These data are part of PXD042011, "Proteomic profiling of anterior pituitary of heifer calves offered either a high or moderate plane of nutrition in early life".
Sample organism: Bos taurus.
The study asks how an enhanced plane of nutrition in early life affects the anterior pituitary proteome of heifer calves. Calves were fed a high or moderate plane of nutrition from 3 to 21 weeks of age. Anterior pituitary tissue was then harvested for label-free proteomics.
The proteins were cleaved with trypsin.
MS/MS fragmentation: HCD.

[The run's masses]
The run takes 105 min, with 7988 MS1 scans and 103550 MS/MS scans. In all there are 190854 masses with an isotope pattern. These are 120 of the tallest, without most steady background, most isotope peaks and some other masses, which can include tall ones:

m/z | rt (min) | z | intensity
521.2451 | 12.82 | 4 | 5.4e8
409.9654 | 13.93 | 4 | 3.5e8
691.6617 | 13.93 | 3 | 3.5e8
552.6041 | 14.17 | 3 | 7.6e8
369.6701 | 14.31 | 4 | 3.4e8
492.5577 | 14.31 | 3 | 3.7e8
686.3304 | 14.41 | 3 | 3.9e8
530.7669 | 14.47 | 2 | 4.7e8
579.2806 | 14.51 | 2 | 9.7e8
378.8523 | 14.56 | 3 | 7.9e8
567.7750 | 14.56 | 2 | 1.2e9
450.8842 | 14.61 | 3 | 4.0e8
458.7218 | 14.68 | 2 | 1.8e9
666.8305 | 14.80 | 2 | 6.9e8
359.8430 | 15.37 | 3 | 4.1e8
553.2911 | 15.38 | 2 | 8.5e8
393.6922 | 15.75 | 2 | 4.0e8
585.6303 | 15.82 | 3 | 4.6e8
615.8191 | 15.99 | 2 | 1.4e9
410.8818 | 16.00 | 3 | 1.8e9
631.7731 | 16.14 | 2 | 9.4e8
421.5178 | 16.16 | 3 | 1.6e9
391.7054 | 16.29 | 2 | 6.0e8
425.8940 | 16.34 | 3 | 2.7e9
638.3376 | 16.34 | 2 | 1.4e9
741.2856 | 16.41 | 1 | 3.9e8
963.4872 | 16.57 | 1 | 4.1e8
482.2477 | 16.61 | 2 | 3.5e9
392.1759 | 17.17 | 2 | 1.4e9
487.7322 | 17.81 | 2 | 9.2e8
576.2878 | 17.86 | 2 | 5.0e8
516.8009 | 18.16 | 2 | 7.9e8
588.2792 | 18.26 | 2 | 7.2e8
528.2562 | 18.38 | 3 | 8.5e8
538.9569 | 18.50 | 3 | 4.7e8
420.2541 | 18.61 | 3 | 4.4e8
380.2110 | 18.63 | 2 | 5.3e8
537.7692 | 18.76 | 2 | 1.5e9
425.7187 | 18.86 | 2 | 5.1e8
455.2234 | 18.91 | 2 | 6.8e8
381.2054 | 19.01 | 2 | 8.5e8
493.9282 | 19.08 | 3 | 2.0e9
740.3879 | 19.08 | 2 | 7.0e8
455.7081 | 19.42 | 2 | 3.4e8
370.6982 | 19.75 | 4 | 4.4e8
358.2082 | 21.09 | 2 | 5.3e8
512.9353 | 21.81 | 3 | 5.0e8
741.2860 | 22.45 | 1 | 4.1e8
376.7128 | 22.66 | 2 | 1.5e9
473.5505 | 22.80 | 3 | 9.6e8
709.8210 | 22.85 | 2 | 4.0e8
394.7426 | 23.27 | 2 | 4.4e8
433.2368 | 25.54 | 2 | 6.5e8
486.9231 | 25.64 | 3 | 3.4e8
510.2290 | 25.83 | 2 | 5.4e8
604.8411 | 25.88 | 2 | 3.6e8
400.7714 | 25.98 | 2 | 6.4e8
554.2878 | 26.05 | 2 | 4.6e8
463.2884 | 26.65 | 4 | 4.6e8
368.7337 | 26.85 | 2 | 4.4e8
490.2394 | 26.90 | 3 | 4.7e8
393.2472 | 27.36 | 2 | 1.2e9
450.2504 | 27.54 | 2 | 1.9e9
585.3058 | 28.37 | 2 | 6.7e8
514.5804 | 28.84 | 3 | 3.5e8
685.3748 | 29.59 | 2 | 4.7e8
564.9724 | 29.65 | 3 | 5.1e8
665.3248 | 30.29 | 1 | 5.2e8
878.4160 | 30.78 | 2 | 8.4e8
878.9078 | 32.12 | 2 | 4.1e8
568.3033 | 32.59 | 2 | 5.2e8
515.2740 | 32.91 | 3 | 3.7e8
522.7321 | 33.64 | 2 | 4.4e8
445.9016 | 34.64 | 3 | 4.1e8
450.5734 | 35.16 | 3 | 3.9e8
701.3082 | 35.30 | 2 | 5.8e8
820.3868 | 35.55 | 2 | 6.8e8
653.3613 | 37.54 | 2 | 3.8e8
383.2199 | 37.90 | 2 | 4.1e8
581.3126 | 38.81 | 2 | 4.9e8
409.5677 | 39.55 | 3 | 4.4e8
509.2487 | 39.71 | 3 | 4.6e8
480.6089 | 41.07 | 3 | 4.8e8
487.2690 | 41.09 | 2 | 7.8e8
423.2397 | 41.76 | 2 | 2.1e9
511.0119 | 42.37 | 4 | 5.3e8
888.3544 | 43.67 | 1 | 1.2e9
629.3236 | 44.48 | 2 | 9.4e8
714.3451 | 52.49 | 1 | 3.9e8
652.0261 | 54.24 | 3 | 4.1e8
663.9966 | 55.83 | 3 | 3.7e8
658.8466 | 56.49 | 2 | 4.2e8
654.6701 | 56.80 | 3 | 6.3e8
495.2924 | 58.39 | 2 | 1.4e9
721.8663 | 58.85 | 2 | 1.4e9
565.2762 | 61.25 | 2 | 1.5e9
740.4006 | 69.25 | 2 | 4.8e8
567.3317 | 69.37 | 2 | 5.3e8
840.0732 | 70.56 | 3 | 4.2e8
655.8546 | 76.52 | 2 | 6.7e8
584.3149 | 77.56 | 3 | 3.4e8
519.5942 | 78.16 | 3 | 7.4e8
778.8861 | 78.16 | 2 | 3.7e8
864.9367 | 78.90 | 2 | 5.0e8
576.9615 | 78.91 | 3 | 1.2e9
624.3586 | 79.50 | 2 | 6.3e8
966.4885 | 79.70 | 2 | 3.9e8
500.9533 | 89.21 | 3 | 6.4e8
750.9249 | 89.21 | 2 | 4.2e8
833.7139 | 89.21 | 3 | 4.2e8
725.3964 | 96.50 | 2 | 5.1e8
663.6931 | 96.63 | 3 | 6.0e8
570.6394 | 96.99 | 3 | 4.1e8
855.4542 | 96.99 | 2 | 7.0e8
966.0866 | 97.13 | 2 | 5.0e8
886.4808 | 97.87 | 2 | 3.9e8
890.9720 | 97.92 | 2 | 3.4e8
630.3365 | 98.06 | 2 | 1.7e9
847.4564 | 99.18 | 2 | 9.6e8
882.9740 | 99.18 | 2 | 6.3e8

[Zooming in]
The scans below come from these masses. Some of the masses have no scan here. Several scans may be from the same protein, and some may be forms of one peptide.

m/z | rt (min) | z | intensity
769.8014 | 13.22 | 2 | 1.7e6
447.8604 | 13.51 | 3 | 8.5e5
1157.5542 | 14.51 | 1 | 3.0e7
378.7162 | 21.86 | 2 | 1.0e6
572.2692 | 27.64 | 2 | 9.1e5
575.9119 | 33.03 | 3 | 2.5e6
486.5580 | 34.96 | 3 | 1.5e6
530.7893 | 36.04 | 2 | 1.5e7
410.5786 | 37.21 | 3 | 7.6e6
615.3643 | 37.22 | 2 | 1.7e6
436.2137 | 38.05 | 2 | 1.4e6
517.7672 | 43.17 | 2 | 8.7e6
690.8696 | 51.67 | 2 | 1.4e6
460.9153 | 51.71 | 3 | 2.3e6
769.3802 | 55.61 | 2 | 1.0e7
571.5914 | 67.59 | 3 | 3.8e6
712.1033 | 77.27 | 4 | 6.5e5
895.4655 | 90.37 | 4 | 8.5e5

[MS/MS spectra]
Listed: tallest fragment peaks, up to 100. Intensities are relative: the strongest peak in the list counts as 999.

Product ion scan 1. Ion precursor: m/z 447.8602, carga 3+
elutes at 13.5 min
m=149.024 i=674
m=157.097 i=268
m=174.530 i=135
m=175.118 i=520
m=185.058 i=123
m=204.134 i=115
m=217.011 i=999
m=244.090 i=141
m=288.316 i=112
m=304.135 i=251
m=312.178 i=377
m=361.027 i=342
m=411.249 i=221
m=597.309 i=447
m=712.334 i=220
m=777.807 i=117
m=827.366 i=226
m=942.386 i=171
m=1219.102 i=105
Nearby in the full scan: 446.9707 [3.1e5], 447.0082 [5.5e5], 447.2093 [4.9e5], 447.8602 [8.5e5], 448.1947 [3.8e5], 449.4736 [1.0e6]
Proposed peptides:
#1 GVGGEDDDGEVHR - 99%
From: Tumor protein p53-inducible protein 11 (TP53I11, Q0VCQ8)
Peak assignments: y1 = 175.12; y2 = 312.18; y3 = 411.25; y5 = 597.31; y6 = 712.33; y7 = 827.37; y8 = 942.39; b2 = 157.10

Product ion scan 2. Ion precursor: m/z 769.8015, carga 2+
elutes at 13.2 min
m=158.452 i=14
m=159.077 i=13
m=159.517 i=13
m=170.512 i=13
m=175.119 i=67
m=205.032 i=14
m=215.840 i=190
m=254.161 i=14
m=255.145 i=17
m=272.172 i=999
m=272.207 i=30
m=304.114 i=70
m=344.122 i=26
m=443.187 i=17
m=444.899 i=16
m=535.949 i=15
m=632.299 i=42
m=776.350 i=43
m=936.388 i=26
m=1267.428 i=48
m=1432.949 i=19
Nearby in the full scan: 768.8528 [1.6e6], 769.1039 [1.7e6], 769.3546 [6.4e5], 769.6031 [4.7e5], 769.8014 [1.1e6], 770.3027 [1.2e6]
Proposed peptides:
#1 VGGGGDC(cam)C(cam)GSSSADPR - 90%
From: F-box protein 22 (FBXO22, A5PJX0)
Peak assignments: y1 = 175.12; y2 = 272.17; y6 = 632.30; y8 = 776.35; y9 = 936.39; b6 = 443.19; b14 = 1267.43; y2-H2O = 254.16; y2-NH3 = 255.15; internal-SA = 159.08

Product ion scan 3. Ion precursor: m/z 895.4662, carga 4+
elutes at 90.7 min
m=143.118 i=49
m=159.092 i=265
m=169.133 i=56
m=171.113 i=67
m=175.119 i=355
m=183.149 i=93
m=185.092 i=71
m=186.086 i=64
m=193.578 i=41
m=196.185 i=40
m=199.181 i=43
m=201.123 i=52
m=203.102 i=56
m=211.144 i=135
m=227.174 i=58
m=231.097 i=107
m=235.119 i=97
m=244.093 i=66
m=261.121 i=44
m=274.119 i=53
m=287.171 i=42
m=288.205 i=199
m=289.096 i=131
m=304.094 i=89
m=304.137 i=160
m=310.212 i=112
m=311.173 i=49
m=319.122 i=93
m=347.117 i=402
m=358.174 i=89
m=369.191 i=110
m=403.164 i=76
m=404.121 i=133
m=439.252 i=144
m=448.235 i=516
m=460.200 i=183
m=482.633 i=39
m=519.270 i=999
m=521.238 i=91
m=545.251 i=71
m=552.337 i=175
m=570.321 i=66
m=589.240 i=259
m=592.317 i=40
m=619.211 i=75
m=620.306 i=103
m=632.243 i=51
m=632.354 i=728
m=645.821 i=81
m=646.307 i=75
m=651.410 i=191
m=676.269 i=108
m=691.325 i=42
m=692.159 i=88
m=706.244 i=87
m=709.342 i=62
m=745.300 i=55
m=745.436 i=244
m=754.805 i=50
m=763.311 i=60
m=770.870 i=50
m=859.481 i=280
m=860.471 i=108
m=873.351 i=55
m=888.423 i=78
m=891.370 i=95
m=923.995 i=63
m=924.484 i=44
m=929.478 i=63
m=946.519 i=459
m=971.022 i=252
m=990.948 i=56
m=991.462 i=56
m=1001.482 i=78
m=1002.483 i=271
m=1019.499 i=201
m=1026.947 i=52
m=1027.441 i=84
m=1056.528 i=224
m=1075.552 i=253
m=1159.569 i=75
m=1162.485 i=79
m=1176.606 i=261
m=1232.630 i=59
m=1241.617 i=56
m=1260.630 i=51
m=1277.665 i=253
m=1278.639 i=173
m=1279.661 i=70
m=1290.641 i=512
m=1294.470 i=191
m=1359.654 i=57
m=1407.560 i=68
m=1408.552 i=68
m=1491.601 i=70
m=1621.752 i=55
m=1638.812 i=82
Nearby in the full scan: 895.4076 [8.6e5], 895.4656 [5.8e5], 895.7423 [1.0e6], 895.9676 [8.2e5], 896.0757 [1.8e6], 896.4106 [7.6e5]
Proposed peptides:
#1 QC(cam)LVAHPVNPPYYVPLVELVPHPETAPATVDR - 60%
#2 another sequence or form - 40%
From: Lambda-crystallin homolog (CRYL1, Q8SPX7), if the peptide is right
Peak assignments: y1 = 175.12; y10 = 1056.53; y12 = 1290.64; y12^2 = 645.82; y18^2 = 971.02; b2 = 289.10; b6 = 709.34; b9 = 1019.50; b14 = 1638.81; b9-NH3 = 1002.48; b12-NH3 = 1359.65

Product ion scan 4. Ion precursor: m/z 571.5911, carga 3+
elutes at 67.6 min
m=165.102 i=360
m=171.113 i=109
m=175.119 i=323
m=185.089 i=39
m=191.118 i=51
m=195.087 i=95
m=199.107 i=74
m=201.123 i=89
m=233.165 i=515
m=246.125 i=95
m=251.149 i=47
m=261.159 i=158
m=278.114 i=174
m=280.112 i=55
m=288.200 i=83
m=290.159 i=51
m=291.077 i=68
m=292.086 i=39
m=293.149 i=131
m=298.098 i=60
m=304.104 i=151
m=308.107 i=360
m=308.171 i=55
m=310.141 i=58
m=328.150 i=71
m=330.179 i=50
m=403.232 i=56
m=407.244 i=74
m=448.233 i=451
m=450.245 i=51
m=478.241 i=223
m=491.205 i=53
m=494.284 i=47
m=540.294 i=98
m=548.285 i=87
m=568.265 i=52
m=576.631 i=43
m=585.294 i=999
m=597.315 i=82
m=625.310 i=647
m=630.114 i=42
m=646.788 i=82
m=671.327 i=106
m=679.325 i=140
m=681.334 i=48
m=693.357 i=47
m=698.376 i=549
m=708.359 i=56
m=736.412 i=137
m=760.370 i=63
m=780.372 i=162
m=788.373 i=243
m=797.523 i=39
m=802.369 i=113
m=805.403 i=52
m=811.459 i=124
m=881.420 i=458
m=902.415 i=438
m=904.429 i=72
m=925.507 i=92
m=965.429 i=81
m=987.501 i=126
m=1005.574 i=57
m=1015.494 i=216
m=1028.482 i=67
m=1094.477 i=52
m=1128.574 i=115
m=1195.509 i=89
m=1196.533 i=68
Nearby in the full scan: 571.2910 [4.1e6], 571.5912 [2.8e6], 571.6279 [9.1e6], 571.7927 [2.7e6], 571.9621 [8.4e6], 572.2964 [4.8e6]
Proposed peptides:
#1 FC(cam)IPTEYMMHVER - 90%
From: Thyrotropin subunit beta (TSHB, P01223)
Peak assignments: y1 = 175.12; y3 = 403.23; y4 = 540.29; y5 = 671.33; y6 = 802.37; y7 = 965.43; y8 = 1094.48; y9 = 1195.51; y10^2 = 646.79; b2 = 308.11; a2 = 280.11

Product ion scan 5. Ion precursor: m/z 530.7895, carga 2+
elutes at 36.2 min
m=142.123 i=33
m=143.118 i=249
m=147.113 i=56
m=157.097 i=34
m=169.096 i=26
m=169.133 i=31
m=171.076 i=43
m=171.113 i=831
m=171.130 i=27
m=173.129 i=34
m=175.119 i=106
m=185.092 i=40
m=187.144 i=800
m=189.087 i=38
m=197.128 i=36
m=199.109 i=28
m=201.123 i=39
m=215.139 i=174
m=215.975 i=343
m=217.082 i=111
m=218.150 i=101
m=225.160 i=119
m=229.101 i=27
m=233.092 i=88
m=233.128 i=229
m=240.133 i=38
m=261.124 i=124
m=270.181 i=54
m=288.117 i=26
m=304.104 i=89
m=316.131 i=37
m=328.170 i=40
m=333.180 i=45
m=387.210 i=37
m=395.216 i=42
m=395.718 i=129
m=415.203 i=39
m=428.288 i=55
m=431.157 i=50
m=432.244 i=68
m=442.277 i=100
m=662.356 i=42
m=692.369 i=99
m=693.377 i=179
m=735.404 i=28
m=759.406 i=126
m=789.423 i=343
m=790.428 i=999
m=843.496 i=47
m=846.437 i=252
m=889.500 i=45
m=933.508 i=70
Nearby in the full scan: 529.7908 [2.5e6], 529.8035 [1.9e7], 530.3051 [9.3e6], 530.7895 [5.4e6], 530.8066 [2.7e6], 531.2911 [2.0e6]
Proposed peptides:
#1 TISPMVVDAK - 99%
From: Vinculin (VCL, A0ABI0NNT6)
Peak assignments: y1 = 147.11; y2 = 218.15; y3 = 333.18; y4 = 432.24; y6 = 662.36; y7 = 759.41; y8 = 846.44; b2 = 215.14; y2-NH3 = 201.12; b2-H2O = 197.13; a2 = 187.14; internal-SPM = 316.13; internal-PMV = 328.17; internal-SPMV = 415.20
Probably co-isolated: VAVPYSPAVR (2+, m/z 529.80): b2 = 171.11; y1 = 175.12; b3 = 270.18; y4 = 442.28; y6 = 692.37; y7 = 789.42

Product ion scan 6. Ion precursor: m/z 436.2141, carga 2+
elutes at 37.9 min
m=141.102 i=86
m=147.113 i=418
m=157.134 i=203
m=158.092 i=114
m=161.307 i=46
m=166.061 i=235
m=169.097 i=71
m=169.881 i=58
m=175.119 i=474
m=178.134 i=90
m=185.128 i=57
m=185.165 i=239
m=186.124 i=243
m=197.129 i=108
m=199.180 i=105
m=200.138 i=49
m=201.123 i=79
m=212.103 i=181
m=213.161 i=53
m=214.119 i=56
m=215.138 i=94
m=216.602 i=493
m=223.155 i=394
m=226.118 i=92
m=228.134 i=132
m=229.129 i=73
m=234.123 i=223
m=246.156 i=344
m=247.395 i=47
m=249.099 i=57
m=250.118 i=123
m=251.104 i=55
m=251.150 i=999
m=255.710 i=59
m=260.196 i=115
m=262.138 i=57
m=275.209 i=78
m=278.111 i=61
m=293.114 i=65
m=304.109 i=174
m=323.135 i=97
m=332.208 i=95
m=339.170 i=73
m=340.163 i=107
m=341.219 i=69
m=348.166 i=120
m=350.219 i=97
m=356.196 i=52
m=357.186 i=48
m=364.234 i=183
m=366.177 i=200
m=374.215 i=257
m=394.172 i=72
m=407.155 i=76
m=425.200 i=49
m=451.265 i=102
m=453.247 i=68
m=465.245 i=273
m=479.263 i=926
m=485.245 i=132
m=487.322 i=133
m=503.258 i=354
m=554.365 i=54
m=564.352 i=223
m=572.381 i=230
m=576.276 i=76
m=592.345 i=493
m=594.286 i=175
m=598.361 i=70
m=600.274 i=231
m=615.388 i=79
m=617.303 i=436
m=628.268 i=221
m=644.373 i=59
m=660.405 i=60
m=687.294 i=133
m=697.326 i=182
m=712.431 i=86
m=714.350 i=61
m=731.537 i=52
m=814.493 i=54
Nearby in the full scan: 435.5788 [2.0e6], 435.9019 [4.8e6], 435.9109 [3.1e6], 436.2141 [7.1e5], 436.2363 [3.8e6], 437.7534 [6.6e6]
Proposed peptides: no confident match

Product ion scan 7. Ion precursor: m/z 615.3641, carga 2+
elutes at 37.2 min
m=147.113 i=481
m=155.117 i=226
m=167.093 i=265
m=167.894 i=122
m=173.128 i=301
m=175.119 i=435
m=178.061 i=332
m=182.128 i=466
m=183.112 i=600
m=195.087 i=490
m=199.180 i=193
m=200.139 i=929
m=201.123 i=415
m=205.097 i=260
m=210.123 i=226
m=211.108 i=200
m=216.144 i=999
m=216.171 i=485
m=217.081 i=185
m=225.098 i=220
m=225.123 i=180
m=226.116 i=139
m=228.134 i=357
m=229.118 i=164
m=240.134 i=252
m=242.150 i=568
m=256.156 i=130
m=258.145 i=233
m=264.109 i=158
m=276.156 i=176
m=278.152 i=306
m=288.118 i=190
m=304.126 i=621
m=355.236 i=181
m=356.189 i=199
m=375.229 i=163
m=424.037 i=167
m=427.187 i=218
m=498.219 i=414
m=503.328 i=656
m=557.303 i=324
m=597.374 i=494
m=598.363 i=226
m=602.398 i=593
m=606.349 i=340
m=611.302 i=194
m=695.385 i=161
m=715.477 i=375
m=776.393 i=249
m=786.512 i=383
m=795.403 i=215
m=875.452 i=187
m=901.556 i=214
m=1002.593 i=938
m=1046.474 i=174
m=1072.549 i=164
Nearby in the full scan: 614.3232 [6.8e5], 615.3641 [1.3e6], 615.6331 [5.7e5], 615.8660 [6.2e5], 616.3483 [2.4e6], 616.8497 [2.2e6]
Proposed peptides:
#1 QVTDALVSLRK - 99%
From: Lambda-crystallin homolog (CRYL1, Q8SPX7)
Peak assignments: y1 = 147.11; y4 = 503.33; y5 = 602.40; y6 = 715.48; y7 = 786.51; y9 = 1002.59; b2 = 228.13; b2-H2O = 210.12; b2-NH3 = 211.11; b4-NH3 = 427.19; b5-NH3 = 498.22; b6-NH3 = 611.30; a2 = 200.14; internal-TDA = 288.12

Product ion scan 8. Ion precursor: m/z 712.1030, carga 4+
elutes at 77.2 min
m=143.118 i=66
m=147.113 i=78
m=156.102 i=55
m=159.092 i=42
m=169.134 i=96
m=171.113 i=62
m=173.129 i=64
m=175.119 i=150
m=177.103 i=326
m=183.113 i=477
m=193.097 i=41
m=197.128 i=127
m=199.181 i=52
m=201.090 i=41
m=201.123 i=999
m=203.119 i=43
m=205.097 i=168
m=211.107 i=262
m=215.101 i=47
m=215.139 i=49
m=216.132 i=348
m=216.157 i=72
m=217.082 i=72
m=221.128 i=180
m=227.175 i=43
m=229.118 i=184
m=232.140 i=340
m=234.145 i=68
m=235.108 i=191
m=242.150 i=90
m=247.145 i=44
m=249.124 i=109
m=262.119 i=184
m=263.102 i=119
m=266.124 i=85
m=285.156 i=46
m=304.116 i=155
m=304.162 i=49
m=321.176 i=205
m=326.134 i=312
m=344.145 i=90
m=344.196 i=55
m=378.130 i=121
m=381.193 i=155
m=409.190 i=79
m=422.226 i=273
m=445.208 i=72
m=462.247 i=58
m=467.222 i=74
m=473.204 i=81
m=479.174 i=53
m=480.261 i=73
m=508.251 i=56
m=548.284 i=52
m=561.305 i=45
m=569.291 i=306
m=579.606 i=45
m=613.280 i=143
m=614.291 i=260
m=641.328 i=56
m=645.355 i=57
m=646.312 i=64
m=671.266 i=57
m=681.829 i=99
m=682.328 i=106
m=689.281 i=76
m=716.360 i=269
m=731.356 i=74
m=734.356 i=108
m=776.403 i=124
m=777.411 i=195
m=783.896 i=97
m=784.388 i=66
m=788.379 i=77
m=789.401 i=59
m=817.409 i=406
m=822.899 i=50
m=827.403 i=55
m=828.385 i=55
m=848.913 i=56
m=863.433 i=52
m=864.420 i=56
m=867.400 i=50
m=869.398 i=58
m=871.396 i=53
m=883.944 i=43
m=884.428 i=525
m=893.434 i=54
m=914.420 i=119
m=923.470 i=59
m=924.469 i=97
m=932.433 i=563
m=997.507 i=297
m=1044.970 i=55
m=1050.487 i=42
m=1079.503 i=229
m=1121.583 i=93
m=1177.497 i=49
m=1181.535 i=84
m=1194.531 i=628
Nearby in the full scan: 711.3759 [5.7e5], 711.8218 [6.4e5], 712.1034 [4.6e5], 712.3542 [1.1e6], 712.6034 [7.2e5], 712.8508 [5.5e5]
Proposed peptides:
#1 HQLINYHQEQAVNC(cam)LLGNVFYER - 90%
From: Glycogen debranching enzyme (AGL, A0AAA9SJD1)
Peak assignments: y1 = 175.12; y2 = 304.16; y3 = 467.22; y4 = 614.29; y6 = 827.40; y7 = 884.43; y8 = 997.51; b2 = 266.12; b10^2 = 646.31; b11^2 = 681.83; b12^2 = 731.36; b13^2 = 788.38; y7-NH3 = 867.40; b11^2+i = 682.33
Probably co-isolated: EVDFDTFFTSSK (2+, m/z 711.82): y1 = 147.11; b2 = 229.12; y2 = 234.15; y3 = 321.18; b3 = 344.15; y4 = 422.23; y5 = 569.29; y6 = 716.36; y7 = 817.41; y8 = 932.43; y9 = 1079.50; y10 = 1194.53

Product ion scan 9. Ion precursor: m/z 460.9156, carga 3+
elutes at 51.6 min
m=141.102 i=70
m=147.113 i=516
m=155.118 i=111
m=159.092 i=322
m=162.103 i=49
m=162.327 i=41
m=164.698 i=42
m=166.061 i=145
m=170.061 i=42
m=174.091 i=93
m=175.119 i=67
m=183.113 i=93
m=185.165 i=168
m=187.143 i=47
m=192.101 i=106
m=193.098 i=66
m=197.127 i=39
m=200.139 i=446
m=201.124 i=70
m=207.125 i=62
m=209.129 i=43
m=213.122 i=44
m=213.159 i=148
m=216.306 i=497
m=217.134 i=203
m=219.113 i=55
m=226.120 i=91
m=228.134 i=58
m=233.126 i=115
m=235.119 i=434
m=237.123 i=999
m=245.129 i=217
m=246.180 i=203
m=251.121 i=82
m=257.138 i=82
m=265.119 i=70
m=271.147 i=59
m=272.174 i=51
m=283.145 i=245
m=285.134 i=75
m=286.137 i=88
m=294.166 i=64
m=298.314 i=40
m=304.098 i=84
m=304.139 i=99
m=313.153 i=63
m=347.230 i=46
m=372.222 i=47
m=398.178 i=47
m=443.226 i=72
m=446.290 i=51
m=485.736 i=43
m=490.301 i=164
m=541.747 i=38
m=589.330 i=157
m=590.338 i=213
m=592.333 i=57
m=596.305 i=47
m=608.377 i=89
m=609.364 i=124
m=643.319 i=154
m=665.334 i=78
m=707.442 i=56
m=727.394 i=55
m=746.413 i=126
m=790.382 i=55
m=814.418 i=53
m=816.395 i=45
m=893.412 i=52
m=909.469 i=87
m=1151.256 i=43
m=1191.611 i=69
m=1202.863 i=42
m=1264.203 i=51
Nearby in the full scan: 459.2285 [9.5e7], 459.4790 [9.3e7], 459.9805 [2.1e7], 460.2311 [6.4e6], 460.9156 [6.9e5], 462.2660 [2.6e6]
Proposed peptides:
#1 NIFPYHYVTVK - 99%
From: Glycogen debranching enzyme (AGL, A0AAA9SJD1)
Peak assignments: y1 = 147.11; y2 = 246.18; y3 = 347.23; y4 = 446.29; y5 = 609.36; y6 = 746.41; y7 = 909.47; b2 = 228.13; y5-NH3 = 592.33; a2 = 200.14

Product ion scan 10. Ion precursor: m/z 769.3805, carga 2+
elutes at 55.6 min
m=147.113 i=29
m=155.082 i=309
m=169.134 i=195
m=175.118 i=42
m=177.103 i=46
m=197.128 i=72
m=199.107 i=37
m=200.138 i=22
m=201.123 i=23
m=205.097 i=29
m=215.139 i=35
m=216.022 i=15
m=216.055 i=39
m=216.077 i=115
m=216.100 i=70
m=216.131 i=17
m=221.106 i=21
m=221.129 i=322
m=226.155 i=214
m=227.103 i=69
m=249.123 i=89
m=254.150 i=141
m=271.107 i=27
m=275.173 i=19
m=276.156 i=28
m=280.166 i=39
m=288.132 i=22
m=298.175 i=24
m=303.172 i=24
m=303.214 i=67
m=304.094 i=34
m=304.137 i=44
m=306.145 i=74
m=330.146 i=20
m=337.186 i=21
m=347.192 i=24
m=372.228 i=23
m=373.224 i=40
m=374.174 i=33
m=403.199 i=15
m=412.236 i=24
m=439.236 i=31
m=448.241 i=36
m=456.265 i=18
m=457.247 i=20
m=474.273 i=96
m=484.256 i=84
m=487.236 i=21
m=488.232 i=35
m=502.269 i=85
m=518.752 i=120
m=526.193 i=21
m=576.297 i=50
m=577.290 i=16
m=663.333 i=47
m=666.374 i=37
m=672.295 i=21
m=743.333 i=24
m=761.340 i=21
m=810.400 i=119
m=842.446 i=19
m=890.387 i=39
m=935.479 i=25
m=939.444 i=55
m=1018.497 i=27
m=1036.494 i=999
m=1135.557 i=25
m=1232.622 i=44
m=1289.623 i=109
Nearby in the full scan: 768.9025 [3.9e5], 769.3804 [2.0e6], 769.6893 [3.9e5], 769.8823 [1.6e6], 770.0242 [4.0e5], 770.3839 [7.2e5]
Proposed peptides:
#1 TFGPVPEFSGATAEK - 99%
From: Lambda-crystallin homolog (CRYL1, Q8SPX7)
Peak assignments: y1 = 147.11; y2 = 276.16; y3 = 347.19; y4 = 448.24; y6 = 576.30; y7 = 663.33; y8 = 810.40; y9 = 939.44; y10 = 1036.49; y10^2 = 518.75; y11 = 1135.56; y12 = 1232.62; b2 = 249.12; b3 = 306.15; b4 = 403.20; b5 = 502.27; b3-H2O = 288.13; b5-H2O = 484.26; a2 = 221.13; a5 = 474.27; internal-GP = 155.08; internal-PV-CO = 169.13; internal-FG-CO = 177.10; internal-PV = 197.13; internal-PE-CO = 199.11; internal-FG = 205.10; internal-SGA = 216.10; internal-PE = 227.10; internal-GPV = 254.15; internal-PEF = 374.17

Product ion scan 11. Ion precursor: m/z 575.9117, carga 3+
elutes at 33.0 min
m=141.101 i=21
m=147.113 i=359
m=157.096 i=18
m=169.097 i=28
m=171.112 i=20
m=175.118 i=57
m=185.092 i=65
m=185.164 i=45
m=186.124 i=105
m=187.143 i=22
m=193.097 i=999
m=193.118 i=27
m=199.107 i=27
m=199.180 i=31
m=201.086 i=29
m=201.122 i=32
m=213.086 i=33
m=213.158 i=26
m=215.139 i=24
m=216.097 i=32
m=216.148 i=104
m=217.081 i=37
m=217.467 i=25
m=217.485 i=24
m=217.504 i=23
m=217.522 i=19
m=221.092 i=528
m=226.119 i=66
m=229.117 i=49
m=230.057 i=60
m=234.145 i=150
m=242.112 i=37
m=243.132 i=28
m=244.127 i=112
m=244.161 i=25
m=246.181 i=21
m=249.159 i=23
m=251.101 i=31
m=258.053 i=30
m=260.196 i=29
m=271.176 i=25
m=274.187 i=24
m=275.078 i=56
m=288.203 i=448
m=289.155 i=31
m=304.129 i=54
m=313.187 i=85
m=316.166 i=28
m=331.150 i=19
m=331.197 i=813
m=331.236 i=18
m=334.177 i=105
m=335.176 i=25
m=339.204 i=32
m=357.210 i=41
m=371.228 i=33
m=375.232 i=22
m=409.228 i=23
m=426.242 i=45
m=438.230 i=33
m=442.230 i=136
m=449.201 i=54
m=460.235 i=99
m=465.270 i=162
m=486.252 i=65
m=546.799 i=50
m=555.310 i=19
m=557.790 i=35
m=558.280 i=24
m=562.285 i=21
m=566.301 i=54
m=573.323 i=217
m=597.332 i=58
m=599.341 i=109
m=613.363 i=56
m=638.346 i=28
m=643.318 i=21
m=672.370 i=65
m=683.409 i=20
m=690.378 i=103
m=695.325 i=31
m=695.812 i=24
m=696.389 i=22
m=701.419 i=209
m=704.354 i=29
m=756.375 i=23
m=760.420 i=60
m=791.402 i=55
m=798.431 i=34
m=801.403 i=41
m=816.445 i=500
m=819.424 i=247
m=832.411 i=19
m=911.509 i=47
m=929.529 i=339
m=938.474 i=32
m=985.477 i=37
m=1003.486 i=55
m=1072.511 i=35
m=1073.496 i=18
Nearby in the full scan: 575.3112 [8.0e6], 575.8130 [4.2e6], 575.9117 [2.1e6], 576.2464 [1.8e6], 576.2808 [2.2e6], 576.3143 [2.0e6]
Proposed peptides:
#1 C(cam)NTDYSDC(cam)IHEAIK - 90%
From: Thyrotropin subunit beta (TSHB, P01223)
Peak assignments: y1 = 147.11; y2 = 260.20; y3 = 331.24; y5 = 597.33; y8 = 985.48; y9 = 1072.51; b2 = 275.08; b2-NH3 = 258.05

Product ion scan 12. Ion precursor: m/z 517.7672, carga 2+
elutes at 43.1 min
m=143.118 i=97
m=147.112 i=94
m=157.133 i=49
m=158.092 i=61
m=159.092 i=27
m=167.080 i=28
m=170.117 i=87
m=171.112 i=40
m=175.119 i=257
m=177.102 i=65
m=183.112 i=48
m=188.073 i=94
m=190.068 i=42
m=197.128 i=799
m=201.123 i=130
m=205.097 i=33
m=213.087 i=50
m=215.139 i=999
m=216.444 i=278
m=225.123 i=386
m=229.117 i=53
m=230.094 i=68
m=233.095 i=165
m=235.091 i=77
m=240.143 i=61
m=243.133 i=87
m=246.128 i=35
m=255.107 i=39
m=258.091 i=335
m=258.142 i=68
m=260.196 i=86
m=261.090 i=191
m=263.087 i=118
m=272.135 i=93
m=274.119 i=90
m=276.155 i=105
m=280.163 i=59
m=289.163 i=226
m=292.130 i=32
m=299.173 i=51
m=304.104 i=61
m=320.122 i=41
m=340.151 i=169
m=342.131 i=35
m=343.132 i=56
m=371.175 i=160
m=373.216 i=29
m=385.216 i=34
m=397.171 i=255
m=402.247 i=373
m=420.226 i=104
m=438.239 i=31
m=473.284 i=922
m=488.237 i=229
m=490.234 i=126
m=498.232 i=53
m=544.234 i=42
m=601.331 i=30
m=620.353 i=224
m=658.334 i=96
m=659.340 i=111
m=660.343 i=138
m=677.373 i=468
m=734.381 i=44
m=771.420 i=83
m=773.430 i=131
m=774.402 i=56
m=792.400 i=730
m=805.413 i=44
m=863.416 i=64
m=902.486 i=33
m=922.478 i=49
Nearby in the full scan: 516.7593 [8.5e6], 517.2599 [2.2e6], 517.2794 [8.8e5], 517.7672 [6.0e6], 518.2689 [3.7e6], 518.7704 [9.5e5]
Proposed peptides:
#1 EIDGFALNR - 99%
From: Lambda-crystallin homolog (CRYL1, Q8SPX7)
Peak assignments: y1 = 175.12; y2 = 289.16; y3 = 402.25; y4 = 473.28; y5 = 620.35; y6 = 677.37; y7 = 792.40; b2 = 243.13; y1-NH3 = 158.09; y2-NH3 = 272.14; y3-NH3 = 385.22; y6-NH3 = 660.34; b2-H2O = 225.12; b3-H2O = 340.15; b4-H2O = 397.17; a2 = 215.14; internal-GF-CO = 177.10; internal-ID-CO = 201.12; internal-GF = 205.10; internal-ID = 229.12; internal-ALN = 299.17; internal-DGF = 320.12

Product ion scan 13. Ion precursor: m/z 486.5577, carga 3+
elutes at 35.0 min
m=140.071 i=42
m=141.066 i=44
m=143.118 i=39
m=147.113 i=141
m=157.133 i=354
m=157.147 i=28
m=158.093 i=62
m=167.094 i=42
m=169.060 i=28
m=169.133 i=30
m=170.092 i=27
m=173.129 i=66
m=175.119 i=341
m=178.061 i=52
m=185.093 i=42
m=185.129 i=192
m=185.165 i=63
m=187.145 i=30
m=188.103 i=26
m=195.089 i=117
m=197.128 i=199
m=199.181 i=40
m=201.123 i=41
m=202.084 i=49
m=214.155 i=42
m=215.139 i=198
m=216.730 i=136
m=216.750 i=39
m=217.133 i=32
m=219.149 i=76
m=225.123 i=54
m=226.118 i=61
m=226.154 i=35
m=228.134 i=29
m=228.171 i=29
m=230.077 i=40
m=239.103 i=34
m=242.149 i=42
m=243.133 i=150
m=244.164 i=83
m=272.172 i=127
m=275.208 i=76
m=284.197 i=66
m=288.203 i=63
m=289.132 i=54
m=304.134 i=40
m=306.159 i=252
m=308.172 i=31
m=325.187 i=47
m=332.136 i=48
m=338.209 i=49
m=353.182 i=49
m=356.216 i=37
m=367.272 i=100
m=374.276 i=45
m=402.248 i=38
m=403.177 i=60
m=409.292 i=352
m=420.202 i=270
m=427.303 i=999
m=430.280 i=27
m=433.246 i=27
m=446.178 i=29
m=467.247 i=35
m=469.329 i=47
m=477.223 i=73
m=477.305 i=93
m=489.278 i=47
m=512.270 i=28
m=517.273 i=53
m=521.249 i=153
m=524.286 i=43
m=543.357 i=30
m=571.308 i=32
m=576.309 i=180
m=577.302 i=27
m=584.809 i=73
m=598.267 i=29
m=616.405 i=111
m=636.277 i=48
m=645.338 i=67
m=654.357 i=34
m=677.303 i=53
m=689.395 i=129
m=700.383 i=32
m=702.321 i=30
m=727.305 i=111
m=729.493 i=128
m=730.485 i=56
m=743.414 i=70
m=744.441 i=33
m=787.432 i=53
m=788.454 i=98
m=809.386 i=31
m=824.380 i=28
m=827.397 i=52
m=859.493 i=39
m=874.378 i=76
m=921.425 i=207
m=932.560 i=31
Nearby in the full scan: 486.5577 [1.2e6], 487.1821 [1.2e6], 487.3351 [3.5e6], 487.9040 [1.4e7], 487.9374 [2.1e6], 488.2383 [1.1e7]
Proposed peptides:
#1 NDLGHPFC(cam)DNLR - 90%
From: Glycogen debranching enzyme (AGL, A0AAA9SJD1)
Peak assignments: y1 = 175.12; y2 = 288.20; y3 = 402.25; y4 = 517.27; y5 = 677.30; y6 = 824.38; y7 = 921.43; b2 = 230.08; y1-NH3 = 158.09; a2 = 202.08
Probably co-isolated: IAVISGVGTR (2+, m/z 486.80): b2 = 185.13; b3 = 284.20; y5 = 489.28; y6 = 576.31; y7 = 689.40; y9 = 859.49

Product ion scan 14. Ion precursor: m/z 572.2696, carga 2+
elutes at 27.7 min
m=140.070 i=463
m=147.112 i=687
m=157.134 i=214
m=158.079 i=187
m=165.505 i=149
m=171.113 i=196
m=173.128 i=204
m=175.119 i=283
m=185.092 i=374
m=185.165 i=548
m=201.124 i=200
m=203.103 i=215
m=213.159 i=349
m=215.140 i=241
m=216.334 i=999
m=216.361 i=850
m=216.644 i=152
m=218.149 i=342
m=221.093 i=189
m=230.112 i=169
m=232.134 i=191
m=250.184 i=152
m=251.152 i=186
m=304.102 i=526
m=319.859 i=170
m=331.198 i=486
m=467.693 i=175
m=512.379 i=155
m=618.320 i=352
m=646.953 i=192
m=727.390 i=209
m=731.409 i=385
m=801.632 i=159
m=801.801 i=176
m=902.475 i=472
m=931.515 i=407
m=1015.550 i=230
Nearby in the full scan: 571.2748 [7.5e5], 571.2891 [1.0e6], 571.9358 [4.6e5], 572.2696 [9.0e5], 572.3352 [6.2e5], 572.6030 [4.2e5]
Proposed peptides: no reliable match

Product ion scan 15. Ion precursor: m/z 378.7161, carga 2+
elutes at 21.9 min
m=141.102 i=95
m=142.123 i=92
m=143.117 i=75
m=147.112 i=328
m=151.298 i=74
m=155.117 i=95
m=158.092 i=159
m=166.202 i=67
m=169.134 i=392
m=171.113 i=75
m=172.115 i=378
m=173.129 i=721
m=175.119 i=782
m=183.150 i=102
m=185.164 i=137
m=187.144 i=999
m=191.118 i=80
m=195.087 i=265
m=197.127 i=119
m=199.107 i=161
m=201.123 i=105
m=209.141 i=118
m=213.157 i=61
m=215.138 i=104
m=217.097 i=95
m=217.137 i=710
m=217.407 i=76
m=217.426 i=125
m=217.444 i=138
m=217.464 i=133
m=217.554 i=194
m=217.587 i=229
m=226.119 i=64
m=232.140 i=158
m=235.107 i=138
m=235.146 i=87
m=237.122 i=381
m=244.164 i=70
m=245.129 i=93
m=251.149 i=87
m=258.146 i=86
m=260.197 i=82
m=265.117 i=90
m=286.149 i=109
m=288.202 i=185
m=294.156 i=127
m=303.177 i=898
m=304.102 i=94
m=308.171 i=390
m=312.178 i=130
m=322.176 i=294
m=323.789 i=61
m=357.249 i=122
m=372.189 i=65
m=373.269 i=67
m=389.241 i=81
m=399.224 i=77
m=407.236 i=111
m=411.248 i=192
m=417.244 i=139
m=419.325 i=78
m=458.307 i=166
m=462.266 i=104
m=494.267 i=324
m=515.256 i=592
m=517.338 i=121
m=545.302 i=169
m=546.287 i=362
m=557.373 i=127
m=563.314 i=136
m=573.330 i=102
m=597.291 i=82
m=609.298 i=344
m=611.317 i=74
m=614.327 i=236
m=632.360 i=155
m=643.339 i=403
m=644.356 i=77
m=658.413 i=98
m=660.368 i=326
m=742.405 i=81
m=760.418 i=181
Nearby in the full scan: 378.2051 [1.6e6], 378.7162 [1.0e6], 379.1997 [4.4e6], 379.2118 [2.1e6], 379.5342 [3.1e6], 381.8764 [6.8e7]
Proposed peptides: not identified

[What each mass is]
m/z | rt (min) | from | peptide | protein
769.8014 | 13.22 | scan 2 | VGGGGDC(cam)C(cam)GSSSADPR | FBXO22
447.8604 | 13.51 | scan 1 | GVGGEDDDGEVHR | TP53I11
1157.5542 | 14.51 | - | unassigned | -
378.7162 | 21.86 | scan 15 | unassigned | -
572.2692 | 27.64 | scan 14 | unassigned | -
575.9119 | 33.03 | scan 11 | C(cam)NTDYSDC(cam)IHEAIK | TSHB
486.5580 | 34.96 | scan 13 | NDLGHPFC(cam)DNLR | AGL
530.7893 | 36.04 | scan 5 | TISPMVVDAK | VCL
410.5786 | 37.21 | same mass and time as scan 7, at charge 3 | QVTDALVSLRK | CRYL1
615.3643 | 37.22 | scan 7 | QVTDALVSLRK | CRYL1
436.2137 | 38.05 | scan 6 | unassigned | -
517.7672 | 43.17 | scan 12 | EIDGFALNR | CRYL1
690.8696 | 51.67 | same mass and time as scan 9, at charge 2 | NIFPYHYVTVK | AGL
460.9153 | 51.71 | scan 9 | NIFPYHYVTVK | AGL
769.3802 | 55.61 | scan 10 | TFGPVPEFSGATAEK | CRYL1
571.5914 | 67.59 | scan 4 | FC(cam)IPTEYMMHVER | TSHB
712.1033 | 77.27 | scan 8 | HQLINYHQEQAVNC(cam)LLGNVFYER | AGL
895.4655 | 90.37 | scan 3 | QC(cam)LVAHPVNPPYYVPLVELVPHPETAPATVDR (uncertain) | CRYL1, if the peptide is right

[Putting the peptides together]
- Scans 4 and 11: 2 peptides of Thyrotropin subunit beta (TSHB, P01223). These scans cover residues 21-33 and 108-121 of its 138 residues.
- Scans 7, 10 and 12: 3 peptides of Lambda-crystallin homolog (CRYL1, Q8SPX7). These scans cover residues 44-54, 192-200 and 268-282 of its 321 residues. Scan 3 may belong here too.
- Scans 8, 9 and 13: 3 peptides of Glycogen debranching enzyme (AGL, A0AAA9SJD1). These scans cover residues 386-408, 950-961 and 1304-1314 of its 1579 residues.